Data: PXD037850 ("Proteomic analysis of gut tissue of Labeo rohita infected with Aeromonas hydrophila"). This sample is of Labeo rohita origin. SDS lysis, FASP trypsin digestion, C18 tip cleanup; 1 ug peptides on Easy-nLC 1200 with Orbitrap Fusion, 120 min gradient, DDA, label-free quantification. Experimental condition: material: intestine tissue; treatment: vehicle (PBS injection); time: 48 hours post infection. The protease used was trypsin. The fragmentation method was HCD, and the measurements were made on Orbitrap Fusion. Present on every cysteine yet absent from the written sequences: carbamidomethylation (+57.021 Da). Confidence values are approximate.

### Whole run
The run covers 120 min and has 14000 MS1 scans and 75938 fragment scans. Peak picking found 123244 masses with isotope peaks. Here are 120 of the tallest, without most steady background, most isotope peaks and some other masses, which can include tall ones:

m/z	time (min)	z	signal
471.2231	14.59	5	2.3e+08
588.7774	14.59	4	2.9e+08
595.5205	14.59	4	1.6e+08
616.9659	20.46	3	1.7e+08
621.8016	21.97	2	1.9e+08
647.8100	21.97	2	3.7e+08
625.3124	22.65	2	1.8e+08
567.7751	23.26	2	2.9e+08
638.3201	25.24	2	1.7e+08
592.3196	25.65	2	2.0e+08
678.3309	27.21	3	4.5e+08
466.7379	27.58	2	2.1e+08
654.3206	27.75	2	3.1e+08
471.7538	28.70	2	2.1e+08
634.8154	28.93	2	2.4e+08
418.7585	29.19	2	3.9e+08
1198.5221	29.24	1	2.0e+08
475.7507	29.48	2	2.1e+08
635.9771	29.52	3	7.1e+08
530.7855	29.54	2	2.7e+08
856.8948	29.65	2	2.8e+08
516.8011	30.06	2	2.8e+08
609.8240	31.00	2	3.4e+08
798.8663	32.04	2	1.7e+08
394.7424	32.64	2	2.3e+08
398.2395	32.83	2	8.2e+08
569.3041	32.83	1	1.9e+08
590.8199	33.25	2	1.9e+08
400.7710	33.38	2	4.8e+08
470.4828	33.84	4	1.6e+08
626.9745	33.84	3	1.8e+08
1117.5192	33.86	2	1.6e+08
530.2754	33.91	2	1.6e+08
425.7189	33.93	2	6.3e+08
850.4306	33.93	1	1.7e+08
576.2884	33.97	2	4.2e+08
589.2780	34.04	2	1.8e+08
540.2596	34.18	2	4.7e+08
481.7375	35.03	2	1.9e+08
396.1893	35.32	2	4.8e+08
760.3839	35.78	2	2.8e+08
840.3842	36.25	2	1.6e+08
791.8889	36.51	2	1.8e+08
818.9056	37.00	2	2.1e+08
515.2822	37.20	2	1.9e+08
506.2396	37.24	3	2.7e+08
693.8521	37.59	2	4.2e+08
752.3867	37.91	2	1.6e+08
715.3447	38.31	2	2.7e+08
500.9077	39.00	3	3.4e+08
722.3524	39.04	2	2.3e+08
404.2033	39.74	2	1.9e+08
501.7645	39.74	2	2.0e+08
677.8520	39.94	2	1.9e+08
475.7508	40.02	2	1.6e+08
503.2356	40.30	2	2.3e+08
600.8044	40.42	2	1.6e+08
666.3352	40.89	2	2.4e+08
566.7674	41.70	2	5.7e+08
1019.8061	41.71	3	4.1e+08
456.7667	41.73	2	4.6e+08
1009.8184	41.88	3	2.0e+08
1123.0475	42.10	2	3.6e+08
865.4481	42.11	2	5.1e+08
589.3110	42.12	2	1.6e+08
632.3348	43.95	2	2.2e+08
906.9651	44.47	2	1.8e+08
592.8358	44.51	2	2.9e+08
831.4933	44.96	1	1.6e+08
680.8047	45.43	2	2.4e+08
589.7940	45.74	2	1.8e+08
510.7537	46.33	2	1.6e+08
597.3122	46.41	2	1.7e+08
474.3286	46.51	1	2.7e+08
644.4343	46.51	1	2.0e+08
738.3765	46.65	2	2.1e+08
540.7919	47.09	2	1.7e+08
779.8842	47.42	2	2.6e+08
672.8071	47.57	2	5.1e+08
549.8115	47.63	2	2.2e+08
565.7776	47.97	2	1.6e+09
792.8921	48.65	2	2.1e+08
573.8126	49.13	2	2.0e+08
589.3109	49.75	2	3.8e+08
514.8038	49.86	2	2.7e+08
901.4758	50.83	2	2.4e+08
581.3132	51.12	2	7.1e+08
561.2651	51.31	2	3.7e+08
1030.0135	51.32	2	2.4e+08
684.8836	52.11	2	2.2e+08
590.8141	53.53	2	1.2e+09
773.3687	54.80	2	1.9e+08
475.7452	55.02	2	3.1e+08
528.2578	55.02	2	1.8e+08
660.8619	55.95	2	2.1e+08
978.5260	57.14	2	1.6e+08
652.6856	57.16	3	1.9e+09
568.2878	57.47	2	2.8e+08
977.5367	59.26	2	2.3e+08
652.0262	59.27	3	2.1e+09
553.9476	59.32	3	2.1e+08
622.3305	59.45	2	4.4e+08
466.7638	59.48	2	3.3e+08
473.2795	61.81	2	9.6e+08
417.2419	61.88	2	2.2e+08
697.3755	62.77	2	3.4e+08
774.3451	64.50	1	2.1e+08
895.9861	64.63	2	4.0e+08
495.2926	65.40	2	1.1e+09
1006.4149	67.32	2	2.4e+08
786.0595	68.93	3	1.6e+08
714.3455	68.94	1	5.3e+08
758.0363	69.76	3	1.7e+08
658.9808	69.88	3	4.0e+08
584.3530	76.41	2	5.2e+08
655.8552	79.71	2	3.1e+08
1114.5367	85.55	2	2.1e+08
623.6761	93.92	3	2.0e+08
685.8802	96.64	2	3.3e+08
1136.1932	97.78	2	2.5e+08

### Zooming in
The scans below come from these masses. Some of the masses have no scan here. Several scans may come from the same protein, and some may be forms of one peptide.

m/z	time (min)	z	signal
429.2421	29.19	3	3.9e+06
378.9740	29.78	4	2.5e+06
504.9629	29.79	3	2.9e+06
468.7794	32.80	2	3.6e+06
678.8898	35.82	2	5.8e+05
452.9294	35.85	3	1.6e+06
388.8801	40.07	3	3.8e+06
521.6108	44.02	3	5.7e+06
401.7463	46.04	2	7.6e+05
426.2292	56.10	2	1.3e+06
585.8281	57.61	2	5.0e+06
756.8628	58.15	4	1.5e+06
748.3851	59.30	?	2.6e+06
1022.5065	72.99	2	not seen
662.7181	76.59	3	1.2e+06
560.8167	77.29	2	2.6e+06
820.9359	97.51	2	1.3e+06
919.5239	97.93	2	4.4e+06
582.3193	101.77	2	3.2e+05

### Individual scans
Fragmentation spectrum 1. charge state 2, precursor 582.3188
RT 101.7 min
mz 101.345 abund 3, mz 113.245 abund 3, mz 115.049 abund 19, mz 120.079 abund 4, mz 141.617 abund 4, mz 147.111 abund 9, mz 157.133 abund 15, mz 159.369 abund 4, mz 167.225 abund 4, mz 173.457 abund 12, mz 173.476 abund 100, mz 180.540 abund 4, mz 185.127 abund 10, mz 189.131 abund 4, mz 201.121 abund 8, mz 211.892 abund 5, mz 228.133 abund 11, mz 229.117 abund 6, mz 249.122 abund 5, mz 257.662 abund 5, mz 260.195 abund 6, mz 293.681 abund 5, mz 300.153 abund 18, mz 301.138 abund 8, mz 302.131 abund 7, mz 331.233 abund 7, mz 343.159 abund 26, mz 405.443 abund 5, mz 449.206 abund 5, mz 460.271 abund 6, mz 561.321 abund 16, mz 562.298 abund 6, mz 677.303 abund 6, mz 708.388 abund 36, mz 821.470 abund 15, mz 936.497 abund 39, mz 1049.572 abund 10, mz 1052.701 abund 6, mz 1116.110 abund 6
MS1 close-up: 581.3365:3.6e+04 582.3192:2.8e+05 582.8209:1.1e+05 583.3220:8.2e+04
Assignments:
y1 +K	147.111
y2 +I	260.195
y3 +A	331.233
y4 +E	460.271
y5 +T	561.321
y6 +F	708.388
y7 +L	821.470
y8 +D	936.497
y9 +L	1049.572
b1 +[Carbamyl]-A	115.049
b2 +L	228.133
b3 +D	343.159
internal-AI-CO	157.133
internal-AI	185.127
internal-LD-CO	201.121
internal-LD	229.117
internal-FT	249.122
internal-TEA	302.131
imm F	120.079
Best match: [Carbamyl]-ALDLFTEAIK (fairly confident)

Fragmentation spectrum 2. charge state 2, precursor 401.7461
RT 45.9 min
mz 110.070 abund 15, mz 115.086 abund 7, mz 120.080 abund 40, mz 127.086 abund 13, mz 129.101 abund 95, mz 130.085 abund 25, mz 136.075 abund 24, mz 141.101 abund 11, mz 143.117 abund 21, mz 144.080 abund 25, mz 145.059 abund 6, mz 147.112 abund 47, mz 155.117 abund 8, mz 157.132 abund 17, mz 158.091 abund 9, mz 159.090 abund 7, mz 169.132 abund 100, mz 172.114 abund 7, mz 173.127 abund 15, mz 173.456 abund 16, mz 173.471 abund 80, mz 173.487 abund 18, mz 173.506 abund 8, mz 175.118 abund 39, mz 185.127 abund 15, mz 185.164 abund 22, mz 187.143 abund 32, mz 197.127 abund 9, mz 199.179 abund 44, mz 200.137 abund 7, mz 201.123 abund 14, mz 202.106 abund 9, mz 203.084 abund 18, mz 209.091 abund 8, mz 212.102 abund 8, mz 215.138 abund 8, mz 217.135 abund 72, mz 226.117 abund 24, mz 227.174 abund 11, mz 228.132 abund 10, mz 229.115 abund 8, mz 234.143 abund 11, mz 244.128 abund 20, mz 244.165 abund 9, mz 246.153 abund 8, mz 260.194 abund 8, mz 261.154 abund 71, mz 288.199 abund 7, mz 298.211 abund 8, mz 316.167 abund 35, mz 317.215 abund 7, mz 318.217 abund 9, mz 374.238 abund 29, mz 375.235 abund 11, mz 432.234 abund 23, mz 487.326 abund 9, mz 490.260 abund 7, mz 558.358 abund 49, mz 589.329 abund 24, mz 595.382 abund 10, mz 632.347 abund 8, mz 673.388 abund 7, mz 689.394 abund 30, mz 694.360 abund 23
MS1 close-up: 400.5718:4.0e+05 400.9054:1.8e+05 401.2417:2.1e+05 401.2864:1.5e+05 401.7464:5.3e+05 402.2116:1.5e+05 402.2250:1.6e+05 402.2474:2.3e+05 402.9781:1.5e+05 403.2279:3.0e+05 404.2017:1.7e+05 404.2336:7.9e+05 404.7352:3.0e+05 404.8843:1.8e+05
Assignments:
y1 +K	147.112
y2 +N	261.154
y3 +I	374.238
y4 +L	487.326
y4 2+	244.165
y5 +A	558.358
y6 +M	689.394
b3 +IMA	316.167
y1-H2O	129.101
y1-NH3	130.085
y2-NH3	244.128
a2	217.135
internal-ALI	298.211
Best match: IMALINK (confident)

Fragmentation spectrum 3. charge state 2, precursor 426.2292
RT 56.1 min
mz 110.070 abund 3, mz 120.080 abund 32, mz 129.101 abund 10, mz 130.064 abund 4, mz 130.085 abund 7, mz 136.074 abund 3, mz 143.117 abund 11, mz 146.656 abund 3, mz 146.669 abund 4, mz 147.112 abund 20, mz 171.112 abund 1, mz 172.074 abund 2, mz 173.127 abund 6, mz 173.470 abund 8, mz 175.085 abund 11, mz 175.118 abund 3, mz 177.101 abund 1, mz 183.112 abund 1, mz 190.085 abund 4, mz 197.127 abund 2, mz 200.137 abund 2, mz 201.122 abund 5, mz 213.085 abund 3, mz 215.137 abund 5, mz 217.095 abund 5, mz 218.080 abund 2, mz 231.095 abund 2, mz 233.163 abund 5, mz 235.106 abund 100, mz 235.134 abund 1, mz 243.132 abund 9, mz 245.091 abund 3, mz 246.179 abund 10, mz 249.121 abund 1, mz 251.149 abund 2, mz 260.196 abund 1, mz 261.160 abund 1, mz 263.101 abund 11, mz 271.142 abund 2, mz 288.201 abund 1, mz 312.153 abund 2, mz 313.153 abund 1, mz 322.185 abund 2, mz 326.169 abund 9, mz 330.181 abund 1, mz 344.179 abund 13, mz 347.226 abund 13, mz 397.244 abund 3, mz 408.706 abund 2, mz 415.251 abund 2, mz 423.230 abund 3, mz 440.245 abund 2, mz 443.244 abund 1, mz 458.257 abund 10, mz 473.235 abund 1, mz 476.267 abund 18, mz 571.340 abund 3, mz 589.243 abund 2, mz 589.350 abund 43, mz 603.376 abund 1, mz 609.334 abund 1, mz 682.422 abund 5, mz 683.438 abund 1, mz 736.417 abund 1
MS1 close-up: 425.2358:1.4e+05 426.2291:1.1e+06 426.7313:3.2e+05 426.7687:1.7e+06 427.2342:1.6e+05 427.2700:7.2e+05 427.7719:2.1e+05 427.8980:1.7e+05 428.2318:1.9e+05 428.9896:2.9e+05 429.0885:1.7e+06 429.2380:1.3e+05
Assignments:
y1 +K	147.112
y2 +V	246.179
y3 +T	347.226
y4 +E	476.267
y5 +L	589.350
y6 +F	736.417
b2 +DF	263.101
y1-H2O	129.101
y1-NH3	130.085
y4-H2O	458.257
y5-H2O	571.340
b2-H2O	245.091
a2	235.106
internal-TV-CO	173.127
internal-TV-H2O	183.112
internal-TV	201.122
internal-ET-H2O	213.085
internal-LE-CO	215.137
internal-ET	231.095
internal-FL-CO	233.163
internal-LE	243.132
internal-FL	261.160
internal-LET-H2O	326.169
internal-LET	344.179
internal-LETV	443.244
imm F	120.080
Best match: DFLETVK (confident)

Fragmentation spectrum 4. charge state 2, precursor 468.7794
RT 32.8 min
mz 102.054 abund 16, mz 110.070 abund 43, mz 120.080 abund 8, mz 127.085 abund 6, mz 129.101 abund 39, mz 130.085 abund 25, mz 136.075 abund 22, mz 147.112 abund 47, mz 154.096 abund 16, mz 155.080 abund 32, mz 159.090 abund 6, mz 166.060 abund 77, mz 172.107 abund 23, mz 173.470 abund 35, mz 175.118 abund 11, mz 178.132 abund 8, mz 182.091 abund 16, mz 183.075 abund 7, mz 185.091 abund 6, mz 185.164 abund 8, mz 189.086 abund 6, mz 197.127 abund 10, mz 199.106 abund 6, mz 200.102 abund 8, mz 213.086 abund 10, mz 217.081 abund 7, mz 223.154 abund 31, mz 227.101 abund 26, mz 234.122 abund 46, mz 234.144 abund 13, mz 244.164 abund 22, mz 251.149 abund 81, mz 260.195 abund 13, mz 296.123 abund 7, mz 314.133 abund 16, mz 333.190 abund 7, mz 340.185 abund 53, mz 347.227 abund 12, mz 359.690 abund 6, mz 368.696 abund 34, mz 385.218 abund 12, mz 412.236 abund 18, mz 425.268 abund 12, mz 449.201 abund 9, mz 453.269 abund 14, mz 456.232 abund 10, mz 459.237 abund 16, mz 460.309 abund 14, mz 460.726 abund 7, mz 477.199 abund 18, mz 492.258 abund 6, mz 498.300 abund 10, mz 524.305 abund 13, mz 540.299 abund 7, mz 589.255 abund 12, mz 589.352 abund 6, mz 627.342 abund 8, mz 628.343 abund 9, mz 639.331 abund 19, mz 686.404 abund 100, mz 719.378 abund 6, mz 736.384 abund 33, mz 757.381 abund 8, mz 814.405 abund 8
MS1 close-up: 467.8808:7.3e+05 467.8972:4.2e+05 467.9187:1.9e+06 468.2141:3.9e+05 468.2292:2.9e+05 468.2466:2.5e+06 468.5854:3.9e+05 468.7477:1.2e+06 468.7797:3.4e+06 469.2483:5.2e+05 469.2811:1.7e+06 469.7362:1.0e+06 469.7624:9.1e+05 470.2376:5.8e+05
Assignments:
y1 +K	147.112
y2 +S	234.144
y3 +L	347.227
y4 +L	460.309
y5 +E	589.352
y6 +P	686.404
y7 2+ +H	412.236
b2 +IH	251.149
y1-H2O	129.101
y1-NH3	130.085
b4-H2O	459.237
a2	223.154
internal-PEL	340.185
internal-PELL	453.269
internal-PELLS	540.299
imm E	102.054
imm H	110.070
Best match: IHPELLSK (confident)

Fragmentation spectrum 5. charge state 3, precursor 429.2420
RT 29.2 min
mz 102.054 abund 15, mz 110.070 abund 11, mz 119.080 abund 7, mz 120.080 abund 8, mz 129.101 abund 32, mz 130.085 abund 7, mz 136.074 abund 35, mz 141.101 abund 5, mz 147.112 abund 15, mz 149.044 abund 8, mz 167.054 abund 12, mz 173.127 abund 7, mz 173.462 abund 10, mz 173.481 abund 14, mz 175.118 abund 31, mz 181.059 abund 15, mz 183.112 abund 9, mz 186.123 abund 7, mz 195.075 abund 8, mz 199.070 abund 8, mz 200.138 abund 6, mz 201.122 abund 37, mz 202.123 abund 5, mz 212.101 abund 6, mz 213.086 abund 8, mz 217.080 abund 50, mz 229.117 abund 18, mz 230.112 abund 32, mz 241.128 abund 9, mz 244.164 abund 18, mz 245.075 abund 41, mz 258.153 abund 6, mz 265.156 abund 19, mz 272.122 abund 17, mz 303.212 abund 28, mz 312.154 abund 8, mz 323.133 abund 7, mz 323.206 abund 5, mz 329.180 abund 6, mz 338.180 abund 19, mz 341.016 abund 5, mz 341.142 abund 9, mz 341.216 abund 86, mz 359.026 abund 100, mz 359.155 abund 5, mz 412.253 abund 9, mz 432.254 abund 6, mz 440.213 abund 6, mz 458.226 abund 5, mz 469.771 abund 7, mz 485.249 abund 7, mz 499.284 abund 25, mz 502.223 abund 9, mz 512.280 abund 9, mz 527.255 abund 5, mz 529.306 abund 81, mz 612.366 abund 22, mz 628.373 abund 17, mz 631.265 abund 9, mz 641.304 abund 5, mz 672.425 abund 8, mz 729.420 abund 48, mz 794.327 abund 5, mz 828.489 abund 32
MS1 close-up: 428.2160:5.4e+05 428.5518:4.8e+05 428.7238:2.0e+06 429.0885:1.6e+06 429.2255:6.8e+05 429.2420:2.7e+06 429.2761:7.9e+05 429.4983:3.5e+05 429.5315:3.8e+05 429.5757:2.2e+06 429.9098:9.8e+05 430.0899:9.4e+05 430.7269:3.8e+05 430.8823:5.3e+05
Assignments:
y1 +R	175.118
y2 +K	303.212
y3 +E	432.254
y4 +P	529.306
y4 2+	265.156
y5 +V	628.373
y6 +T	729.420
y7 +V	828.489
b2 +VE	229.117
b4 +TQ	458.226
y4-NH3	512.280
y8-H2O 2+	469.771
b3-H2O	312.154
b4-H2O	440.213
b6-NH3	641.304
a2	201.122
internal-TQV	329.180
internal-ETQ-H2O	341.142
internal-ETQ	359.155
imm E	102.054
Best match: VETQVTVPEKR (confident)

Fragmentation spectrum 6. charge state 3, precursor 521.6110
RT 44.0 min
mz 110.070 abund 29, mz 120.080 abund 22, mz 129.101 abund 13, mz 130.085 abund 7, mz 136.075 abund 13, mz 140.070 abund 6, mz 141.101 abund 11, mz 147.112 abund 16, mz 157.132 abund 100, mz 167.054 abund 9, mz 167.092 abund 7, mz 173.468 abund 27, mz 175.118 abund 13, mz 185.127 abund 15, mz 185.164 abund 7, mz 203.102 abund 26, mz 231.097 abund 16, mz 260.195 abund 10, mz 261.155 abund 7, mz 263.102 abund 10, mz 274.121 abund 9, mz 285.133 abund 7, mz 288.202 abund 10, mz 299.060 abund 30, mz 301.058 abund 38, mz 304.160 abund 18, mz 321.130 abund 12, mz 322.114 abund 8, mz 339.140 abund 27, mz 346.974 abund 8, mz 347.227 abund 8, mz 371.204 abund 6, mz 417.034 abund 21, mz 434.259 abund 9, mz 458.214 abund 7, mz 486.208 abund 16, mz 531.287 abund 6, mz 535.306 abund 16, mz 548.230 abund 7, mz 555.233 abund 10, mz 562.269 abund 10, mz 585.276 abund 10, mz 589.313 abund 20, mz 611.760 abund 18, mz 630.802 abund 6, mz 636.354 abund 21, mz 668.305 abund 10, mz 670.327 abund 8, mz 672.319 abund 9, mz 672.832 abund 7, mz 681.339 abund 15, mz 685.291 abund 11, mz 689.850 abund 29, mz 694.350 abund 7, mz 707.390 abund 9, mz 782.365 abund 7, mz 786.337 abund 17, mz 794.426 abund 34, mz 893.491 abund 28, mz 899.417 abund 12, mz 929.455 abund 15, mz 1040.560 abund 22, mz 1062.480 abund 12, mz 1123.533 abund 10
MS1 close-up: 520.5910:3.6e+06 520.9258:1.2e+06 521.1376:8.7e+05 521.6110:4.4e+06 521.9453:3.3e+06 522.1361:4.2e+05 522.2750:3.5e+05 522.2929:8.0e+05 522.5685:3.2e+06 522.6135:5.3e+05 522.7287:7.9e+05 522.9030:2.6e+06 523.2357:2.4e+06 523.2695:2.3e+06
Assignments:
y1 +K	147.112
y2 +L	260.195
y3 +S	347.227
y4 +S	434.259
y5 +T	535.306
y6 +T	636.354
y7 +A	707.390
y8 +S	794.426
y9 +V	893.491
y10 +F	1040.560
y11 2+ +H	589.313
y13 2+ +SN	689.850
b2 +AI	185.127
b6	670.327
y1-H2O	129.101
y1-NH3	130.085
y13-NH3 2+	681.339
a2	157.132
internal-TT	203.102
internal-HF	285.133
internal-SNH-H2O	321.130
internal-SNH	339.140
internal-SNHF	486.208
imm H	110.070
imm F	120.080
Best match: AISNHFVSATTSSLK (confident)
Likely also present: TELCYLTHEDER, charge 3, m/z 522.57; its peaks: y1 175.118, b2 231.097, y2 304.160, y4 548.230, y5 685.291, y6 786.337, y7 899.417, y8 1062.480

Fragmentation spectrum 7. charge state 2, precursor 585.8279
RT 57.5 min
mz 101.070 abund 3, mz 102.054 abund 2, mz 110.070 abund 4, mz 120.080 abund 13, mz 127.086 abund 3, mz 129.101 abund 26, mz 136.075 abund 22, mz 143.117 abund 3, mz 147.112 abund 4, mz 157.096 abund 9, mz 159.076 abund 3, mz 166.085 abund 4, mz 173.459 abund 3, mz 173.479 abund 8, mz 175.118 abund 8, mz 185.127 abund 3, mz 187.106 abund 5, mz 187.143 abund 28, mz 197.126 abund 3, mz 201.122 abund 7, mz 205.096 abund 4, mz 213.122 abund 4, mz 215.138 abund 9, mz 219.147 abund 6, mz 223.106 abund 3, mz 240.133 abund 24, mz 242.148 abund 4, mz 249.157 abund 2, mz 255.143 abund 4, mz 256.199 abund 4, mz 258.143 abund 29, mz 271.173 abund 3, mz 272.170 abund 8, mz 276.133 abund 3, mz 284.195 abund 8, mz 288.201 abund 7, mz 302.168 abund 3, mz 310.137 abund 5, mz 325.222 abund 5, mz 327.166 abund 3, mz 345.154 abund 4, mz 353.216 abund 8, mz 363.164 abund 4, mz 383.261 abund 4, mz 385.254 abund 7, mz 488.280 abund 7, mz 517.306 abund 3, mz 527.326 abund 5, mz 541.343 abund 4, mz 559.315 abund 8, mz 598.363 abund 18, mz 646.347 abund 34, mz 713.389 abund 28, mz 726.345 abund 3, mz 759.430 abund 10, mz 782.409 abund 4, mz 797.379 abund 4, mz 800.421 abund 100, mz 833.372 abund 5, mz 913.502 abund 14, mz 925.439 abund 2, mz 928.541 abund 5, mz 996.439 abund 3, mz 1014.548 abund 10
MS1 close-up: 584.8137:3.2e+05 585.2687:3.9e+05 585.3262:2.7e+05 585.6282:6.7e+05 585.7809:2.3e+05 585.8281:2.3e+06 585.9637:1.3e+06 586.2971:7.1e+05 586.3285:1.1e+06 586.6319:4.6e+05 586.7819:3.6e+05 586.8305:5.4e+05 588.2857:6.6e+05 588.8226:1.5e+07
Assignments:
y1 +R	175.118
y2 +P	272.170
y3 +L	385.254
y5 +GV	541.343
y6 +G	598.363
y7 +N[Deamidated]	713.389
y8 +S	800.421
y9 +I	913.502
y10 +T	1014.548
b2 +GV	157.096
b3 +T	258.143
y2-NH3	255.143
y8-H2O	782.409
b3-H2O	240.133
b4-H2O	353.216
a2	129.101
internal-TI-CO	187.143
internal-TI-H2O	197.126
internal-VT	201.122
internal-TI	215.138
internal-TIS	302.168
Best match: GVTISN[Deamidated]GGVLPR (confident)

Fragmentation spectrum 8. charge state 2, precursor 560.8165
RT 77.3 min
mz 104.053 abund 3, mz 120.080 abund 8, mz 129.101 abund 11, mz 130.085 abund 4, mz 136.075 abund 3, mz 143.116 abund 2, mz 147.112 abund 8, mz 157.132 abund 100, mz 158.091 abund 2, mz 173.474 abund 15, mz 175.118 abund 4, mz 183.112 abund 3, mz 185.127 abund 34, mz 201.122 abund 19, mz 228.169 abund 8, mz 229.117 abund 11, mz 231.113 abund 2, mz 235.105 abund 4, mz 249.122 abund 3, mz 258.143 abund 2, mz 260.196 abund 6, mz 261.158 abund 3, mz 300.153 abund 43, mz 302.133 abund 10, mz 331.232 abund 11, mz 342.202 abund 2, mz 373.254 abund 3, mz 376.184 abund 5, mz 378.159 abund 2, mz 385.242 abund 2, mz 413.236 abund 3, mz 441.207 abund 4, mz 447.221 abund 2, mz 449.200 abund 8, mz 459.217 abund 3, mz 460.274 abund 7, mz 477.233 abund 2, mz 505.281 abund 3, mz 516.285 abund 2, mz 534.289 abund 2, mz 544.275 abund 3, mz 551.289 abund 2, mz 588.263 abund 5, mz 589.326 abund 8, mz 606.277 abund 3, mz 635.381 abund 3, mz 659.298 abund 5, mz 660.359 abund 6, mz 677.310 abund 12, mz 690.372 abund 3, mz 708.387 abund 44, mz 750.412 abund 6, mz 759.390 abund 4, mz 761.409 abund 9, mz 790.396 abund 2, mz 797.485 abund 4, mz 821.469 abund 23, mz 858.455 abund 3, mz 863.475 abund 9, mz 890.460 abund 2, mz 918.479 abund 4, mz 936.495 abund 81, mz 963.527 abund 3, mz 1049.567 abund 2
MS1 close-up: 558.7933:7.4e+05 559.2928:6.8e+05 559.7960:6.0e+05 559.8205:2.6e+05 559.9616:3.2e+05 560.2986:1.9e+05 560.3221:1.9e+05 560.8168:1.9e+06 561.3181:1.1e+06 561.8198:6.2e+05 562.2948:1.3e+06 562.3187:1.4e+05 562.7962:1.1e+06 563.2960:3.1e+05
Compared with scan 1, this peptide measures about 43.00 Da lighter. Recurring here: that scan's y1, y2, y3, y4, y6, y7 and y8. Moved by the same mass: that scan's b2 to 185.127, b3 to 300.153.
Assignments:
y1 +K	147.112
y2 +I	260.196
y3 +A	331.232
y4 +E	460.274
y6 +FT	708.387
y7 +L	821.469
y8 +D	936.495
b2 +AL	185.127
b3 +D	300.153
b4 +L	413.236
b7 +FTE	790.396
y1-H2O	129.101
y1-NH3	130.085
y6-H2O	690.372
y8-H2O	918.479
y9-H2O 2+	516.285
a2	157.132
a4	385.242
internal-LD-CO	201.122
internal-LD	229.117
internal-FT-H2O	231.113
internal-FT	249.122
internal-LF	261.158
internal-TEA	302.133
internal-LDL	342.202
internal-DLF	376.184
internal-FTEA	449.200
internal-DLFT	477.233
imm F	120.080
Best match: ALDLFTEAIK (confident)

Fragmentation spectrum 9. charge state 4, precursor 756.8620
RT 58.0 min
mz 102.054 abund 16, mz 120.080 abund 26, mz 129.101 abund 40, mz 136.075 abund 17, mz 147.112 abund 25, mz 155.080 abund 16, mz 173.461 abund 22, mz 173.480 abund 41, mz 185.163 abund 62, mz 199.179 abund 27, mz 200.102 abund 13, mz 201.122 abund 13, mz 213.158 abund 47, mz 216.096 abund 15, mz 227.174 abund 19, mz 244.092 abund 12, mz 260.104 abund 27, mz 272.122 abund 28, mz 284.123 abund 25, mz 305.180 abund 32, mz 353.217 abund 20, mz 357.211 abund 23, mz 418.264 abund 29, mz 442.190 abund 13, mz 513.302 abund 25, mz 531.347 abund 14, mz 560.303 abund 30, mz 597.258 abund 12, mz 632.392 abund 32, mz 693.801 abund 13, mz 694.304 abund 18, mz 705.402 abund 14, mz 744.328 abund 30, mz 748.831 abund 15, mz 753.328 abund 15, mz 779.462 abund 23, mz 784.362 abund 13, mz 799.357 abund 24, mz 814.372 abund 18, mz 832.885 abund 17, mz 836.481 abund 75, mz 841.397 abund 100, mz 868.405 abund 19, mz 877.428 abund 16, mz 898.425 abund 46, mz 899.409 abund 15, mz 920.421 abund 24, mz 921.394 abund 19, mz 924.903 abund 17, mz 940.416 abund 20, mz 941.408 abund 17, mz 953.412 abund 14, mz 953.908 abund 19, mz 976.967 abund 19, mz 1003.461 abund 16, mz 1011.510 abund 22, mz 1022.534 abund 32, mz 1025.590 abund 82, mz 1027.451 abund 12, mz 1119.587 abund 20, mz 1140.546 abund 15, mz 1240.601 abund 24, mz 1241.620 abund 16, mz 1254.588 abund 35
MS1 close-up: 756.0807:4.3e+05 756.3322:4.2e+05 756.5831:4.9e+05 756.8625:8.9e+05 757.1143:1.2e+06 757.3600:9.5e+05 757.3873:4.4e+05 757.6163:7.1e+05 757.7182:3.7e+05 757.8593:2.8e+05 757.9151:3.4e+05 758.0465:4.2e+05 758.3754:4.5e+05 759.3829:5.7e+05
Assignments:
y1 +K	147.112
y3 +SA	305.180
y4 +L	418.264
y5 +I	531.347
y6 +T	632.392
y7 +F	779.462
y8 +G	836.481
y10 +GE	1022.534
y11 +P	1119.587
y11 2+	560.303
b9	1003.461
b14 2+	753.328
b17 2+ +VED	924.903
b18 2+ +G	953.412
y1-H2O	129.101
y2-NH3	201.122
b5-NH3 2+	272.122
b13-H2O 2+	693.801
b13-NH3 2+	694.304
b14-H2O 2+	744.328
internal-GEG	244.092
internal-PGE	284.123
imm E	102.054
imm F	120.080
b18 2+ 13C	953.908
Best match: KSTENDKEADANTTVEDGPGEGFTILSAK (fairly confident)

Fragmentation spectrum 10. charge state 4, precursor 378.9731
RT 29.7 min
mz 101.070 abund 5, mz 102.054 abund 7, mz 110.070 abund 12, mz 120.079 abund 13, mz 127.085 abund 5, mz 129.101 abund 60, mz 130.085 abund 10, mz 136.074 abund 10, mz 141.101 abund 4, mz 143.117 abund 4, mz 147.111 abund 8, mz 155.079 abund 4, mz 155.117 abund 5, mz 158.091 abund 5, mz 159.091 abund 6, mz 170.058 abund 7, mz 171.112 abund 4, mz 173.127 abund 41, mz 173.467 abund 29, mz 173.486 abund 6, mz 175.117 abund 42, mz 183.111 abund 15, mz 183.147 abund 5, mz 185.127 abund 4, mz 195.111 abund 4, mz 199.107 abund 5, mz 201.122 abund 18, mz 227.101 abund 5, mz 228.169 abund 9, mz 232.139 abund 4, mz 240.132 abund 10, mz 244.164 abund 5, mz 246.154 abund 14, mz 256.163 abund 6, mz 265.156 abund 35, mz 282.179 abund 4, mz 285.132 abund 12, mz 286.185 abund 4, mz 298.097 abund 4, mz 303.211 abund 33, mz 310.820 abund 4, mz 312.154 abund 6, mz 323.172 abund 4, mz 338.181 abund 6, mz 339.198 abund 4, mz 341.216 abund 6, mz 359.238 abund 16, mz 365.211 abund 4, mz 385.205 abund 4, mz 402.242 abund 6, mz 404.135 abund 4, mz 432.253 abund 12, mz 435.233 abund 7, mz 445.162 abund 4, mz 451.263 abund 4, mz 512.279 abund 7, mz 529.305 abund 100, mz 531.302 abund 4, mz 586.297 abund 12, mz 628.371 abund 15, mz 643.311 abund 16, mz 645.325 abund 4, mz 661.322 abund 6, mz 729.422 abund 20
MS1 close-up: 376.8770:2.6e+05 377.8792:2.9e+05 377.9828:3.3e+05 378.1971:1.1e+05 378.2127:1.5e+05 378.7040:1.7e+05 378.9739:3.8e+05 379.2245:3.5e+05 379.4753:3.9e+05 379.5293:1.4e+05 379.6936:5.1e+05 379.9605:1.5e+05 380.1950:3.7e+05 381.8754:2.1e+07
Against scan 5, this peptide measures about 227.16 Da heavier. Recurring here: scan 5's y1, y2, y3, y4, y4 2+, y5 and y6.
Assignments:
y1 +R	175.117
y2 +K	303.211
y3 +E	432.253
y4 +P	529.305
y4 2+	265.156
y5 +V	628.371
y6 +T	729.422
y6 2+	365.211
b2 +VK	228.169
y1-NH3	158.091
y2-NH3	286.185
y4-NH3	512.279
b3-H2O 2+	155.117
imm Q	101.070
imm E	102.054
Best match: VKVETQVTVPEKR (confident)

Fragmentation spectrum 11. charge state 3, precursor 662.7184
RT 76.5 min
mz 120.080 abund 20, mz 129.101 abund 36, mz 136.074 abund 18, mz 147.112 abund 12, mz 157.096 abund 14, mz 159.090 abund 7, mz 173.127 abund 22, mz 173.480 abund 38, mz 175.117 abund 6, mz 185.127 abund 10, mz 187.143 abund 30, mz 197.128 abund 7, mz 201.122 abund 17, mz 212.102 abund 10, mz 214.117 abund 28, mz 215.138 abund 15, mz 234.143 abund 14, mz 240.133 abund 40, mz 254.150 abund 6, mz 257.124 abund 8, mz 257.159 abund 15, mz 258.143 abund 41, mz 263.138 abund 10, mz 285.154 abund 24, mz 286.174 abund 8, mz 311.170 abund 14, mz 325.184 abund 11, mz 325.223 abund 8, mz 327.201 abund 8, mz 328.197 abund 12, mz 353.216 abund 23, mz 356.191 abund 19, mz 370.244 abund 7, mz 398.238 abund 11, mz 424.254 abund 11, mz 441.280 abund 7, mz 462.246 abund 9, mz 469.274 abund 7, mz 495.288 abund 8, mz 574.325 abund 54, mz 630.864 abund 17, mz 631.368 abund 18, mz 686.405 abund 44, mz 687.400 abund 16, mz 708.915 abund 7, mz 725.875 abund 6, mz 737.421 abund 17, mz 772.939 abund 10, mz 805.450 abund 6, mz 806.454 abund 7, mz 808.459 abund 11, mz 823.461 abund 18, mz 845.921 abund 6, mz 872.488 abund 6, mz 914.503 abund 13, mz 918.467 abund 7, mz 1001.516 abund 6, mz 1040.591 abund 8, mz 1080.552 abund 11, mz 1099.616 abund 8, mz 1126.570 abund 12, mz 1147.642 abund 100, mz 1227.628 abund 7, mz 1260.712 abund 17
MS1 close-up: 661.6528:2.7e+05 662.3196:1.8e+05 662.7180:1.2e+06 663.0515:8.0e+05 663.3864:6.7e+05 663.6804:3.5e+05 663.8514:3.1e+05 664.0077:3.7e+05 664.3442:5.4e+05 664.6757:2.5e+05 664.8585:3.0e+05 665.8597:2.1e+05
Against scan 4, the neutral mass is about 1049.59 Da heavier. Shared peaks include scan 4's y1, y2 and y6.
Assignments:
y1 +K	147.112
y2 +S	234.143
y6	686.405
y7 +H	823.461
y10 +PNI	1147.642
y10 2+	574.325
y11 +L	1260.712
y11 2+	630.864
y13 2+ +GV	708.915
y14 2+ +G	737.421
y15 2+ +A	772.939
y16 2+ +A	808.459
b2 +GV	157.096
b3 +T	258.143
y5-H2O 2+	286.174
y7-H2O	805.450
b3-H2O	240.133
b4-H2O	353.216
b5-H2O	424.254
b6-H2O	495.288
a2	129.101
internal-VT-CO	173.127
internal-IA	185.127
internal-TI-CO	187.143
internal-TI-H2O	197.128
internal-VT	201.122
internal-PN	212.102
internal-GGV	214.117
internal-TI	215.138
internal-AAGG	257.124
internal-AGGV	285.154
internal-LPN	325.184
internal-GGVL	327.201
internal-PNIH	462.246
y11 2+ 13C	631.368
Best match: GVTIAAGGVLPNIHPELLSK (confident)

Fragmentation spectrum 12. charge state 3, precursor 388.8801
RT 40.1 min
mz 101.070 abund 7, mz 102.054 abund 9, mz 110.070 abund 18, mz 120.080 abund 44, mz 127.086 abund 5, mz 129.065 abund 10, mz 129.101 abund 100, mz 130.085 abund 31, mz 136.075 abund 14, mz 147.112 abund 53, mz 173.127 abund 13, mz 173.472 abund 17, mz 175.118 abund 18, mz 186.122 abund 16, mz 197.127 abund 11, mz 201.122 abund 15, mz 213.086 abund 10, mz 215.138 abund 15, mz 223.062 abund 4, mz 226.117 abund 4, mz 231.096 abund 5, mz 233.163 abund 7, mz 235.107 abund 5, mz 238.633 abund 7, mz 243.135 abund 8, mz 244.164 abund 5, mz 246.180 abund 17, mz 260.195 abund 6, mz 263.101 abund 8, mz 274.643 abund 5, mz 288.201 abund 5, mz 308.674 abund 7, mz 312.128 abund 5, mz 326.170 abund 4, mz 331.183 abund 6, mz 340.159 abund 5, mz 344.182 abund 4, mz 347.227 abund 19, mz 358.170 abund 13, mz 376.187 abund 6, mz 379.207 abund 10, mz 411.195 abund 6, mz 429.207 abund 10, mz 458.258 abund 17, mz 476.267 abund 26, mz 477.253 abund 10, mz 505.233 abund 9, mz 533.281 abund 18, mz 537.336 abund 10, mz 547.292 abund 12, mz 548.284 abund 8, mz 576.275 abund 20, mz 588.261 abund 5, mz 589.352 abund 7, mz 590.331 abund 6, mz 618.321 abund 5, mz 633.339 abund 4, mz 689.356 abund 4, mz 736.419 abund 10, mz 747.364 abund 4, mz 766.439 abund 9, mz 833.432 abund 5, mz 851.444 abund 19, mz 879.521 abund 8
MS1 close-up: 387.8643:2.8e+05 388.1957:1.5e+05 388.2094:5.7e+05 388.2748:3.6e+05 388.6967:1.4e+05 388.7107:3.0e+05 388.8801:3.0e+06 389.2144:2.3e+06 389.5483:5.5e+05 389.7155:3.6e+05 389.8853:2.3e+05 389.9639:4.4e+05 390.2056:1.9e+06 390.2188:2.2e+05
Against scan 3, the neutral mass is about 313.17 Da heavier. Shared peaks include that scan's y1, y2, y3, y4, y5 and y6. Shifted by that mass: scan 3's b2 to 576.275 (b6 here).
Assignments:
y1 +K	147.112
y2 +V	246.180
y3 +T	347.227
y4 +E	476.267
y5 +L	589.352
y6 +F	736.419
y7 +D	851.444
y10 2+ +GGK	547.292
b2 +AG	129.065
b5 +GKD	429.207
b6 +F	576.275
b7 +L	689.356
y1-H2O	129.101
y1-NH3	130.085
y4-H2O	458.258
y7-H2O	833.432
b5-H2O	411.195
a2	101.070
internal-LET-H2O	326.170
internal-LET	344.182
internal-GGKD	358.170
internal-DFL	376.187
imm E	102.054
imm F	120.080
Best match: AGGKDFLETVK (confident)

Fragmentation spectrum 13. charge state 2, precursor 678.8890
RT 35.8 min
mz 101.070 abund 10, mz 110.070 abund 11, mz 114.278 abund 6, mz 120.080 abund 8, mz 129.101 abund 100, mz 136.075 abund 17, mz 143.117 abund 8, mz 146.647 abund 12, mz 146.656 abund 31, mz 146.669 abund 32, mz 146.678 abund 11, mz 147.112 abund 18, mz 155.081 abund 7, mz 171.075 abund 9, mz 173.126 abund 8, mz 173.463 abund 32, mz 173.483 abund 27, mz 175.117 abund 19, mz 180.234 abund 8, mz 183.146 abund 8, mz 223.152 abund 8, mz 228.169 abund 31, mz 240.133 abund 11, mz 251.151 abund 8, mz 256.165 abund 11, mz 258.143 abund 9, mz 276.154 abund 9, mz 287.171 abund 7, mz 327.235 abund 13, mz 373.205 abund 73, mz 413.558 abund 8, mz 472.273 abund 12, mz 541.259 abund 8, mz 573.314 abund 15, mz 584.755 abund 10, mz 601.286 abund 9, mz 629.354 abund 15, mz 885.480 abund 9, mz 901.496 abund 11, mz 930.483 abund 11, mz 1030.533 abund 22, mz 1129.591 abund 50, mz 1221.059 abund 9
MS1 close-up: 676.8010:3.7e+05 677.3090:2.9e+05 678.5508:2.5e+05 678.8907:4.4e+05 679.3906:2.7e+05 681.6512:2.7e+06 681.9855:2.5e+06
Compared with scan 10, this peptide measures about 156.10 Da lighter. Recurring here: scan 10's b2. Moved by the same mass: scan 10's y2 to 147.112 (y1 here), y3 to 276.154 (y2 here), y4 to 373.205 (y3 here), y5 to 472.273 (y4 here), y6 to 573.314 (y5 here).
Assignments:
y1 +K	147.112
y2 +E	276.154
y3 +P	373.205
y4 +V	472.273
y5 +T	573.314
y8 +TQV	901.496
y9 +E	1030.533
y10 +V	1129.591
y11 2+ +K	629.354
b2 +VK	228.169
b3 +V	327.235
b8	885.480
y1-H2O	129.101
y2-H2O	258.143
imm Q	101.070
Best match: VKVETQVTVPEK (confident)

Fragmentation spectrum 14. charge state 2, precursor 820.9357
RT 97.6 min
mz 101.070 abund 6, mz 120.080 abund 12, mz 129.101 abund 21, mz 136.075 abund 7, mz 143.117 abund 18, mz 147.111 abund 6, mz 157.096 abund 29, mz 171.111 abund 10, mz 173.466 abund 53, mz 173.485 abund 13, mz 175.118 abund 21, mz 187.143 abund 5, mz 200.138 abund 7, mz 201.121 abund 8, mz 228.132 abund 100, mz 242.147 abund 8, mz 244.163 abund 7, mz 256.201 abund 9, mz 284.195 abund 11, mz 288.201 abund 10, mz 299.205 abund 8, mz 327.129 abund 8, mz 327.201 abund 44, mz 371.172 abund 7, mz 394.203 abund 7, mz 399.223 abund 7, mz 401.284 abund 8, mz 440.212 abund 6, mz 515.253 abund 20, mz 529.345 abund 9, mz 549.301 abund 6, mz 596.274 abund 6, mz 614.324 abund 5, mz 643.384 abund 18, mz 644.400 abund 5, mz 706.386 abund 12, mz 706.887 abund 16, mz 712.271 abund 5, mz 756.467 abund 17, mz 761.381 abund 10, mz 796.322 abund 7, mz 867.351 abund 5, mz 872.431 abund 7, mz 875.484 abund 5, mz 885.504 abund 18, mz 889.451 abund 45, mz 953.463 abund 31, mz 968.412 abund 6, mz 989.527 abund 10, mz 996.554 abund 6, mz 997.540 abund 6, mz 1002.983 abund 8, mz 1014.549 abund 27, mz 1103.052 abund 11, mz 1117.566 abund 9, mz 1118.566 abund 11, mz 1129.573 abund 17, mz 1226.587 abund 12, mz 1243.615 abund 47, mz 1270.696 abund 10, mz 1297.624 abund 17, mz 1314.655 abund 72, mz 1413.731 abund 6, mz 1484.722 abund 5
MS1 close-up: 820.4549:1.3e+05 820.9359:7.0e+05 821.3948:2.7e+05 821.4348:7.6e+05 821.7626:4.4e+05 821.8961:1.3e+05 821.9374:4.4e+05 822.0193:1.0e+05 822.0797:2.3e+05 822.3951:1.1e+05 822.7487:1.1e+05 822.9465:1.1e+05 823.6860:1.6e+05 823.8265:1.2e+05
Assignments:
y1 +R	175.118
y2 +L	288.201
y3 +L	401.284
y4 +Q	529.345
y5 +N	643.384
y6 +L	756.467
y7 +E	885.504
y8 +E	1014.549
y9 +D	1129.573
y10 +N	1243.615
y11 +A	1314.655
y12 +V	1413.731
b1 +[Carbamyl]-L	157.096
b2 +A	228.132
b3 +V	327.201
y10-NH3	1226.587
y11-NH3	1297.624
a1	129.101
a2	200.138
a3	299.205
internal-AV-CO	143.117
internal-AV	171.111
internal-QL	242.147
imm Q	101.070
Best match: [Carbamyl]-LAVANDEELNQLLR (fairly confident)

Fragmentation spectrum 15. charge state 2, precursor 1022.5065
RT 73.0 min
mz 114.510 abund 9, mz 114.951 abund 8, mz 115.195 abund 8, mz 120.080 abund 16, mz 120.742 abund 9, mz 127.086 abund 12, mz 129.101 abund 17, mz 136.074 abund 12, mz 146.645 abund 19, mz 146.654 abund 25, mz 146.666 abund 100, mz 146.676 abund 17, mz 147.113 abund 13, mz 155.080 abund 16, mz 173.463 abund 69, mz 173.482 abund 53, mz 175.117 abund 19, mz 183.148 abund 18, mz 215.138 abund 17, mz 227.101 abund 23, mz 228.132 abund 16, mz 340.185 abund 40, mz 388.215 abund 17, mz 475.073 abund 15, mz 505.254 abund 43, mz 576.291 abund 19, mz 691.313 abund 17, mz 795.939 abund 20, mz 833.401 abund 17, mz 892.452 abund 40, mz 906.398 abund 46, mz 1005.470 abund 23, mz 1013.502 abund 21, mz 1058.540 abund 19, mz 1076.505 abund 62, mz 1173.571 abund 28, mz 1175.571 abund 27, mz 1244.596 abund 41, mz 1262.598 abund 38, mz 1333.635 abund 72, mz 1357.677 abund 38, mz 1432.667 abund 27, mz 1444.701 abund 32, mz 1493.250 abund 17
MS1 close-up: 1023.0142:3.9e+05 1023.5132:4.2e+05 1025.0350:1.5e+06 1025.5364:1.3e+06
Assignments:
y1 +R	175.117
y5	505.254
y7 +AN[Deamidated]	691.313
y9 +SQ	906.398
y10 +V	1005.470
y11 +A	1076.505
y12 +V	1175.571
y13 +S	1262.598
y14 +A	1333.635
y13-H2O	1244.596
prec-H2O 2+	1013.502
internal-PLE	340.185
Best match: SQGPLEVASVAVSQAN[Deamidated]GMAAR (fairly confident)

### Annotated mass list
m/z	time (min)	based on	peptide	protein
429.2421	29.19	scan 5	VETQVTVPEKR	a variant or close relative of Core histone macro-H2A (A0ABQ8M3Z5)
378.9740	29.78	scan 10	VKVETQVTVPEKR	a variant or close relative of Core histone macro-H2A (A0ABQ8M3Z5)
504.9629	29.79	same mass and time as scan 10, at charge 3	VKVETQVTVPEKR	a variant or close relative of Core histone macro-H2A (A0ABQ8M3Z5)
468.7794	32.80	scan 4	IHPELLSK	Core histone macro-H2A (A0ABQ8M3Z5)
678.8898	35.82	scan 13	VKVETQVTVPEK	a variant or close relative of Core histone macro-H2A (A0ABQ8M3Z5)
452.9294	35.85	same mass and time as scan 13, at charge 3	VKVETQVTVPEK	a variant or close relative of Core histone macro-H2A (A0ABQ8M3Z5)
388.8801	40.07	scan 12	AGGKDFLETVK	Core histone macro-H2A (A0ABQ8M3Z5)
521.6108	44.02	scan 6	AISNHFVSATTSSLK	Core histone macro-H2A (A0ABQ8M3Z5)
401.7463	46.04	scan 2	IMALINK	Hsc70-interacting (A0A498NMR0)
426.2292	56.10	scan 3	DFLETVK	Core histone macro-H2A (A0ABQ8M3Z5)
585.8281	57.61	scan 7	GVTISN[Deamidated]GGVLPR	Core histone macro-H2A (A0ABQ8M3Z5)
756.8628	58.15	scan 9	KSTENDKEADANTTVEDGPGEGFTILSAK	Core histone macro-H2A (A0ABQ8M3Z5)
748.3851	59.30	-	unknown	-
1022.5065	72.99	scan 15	SQGPLEVASVAVSQAN[Deamidated]GMAAR	Core histone macro-H2A (A0ABQ8M3Z5)
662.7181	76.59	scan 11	GVTIAAGGVLPNIHPELLSK	a variant or close relative of Core histone macro-H2A (A0ABQ8M3Z5)
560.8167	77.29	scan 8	ALDLFTEAIK	Hsc70-interacting (A0A498NMR0)
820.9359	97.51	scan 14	[Carbamyl]-LAVANDEELNQLLR	Core histone macro-H2A (A0ABQ8M3Z5)
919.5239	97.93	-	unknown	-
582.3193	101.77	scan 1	[Carbamyl]-ALDLFTEAIK	Hsc70-interacting (A0A498NMR0)

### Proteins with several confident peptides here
- Scans 1, 2 and 8: 2 peptides of Hsc70-interacting (ROHU_015986, A0A498NMR0). These scans cover residues 121-130 and 331-337 of its 347 residues.
- Scans 3, 4, 5, 6, 7, 9, 10, 11, 12, 13, 14 and 15: 12 peptides of Core histone macro-H2A (H4Q32_008982, A0ABQ8M3Z5) or of its close relatives.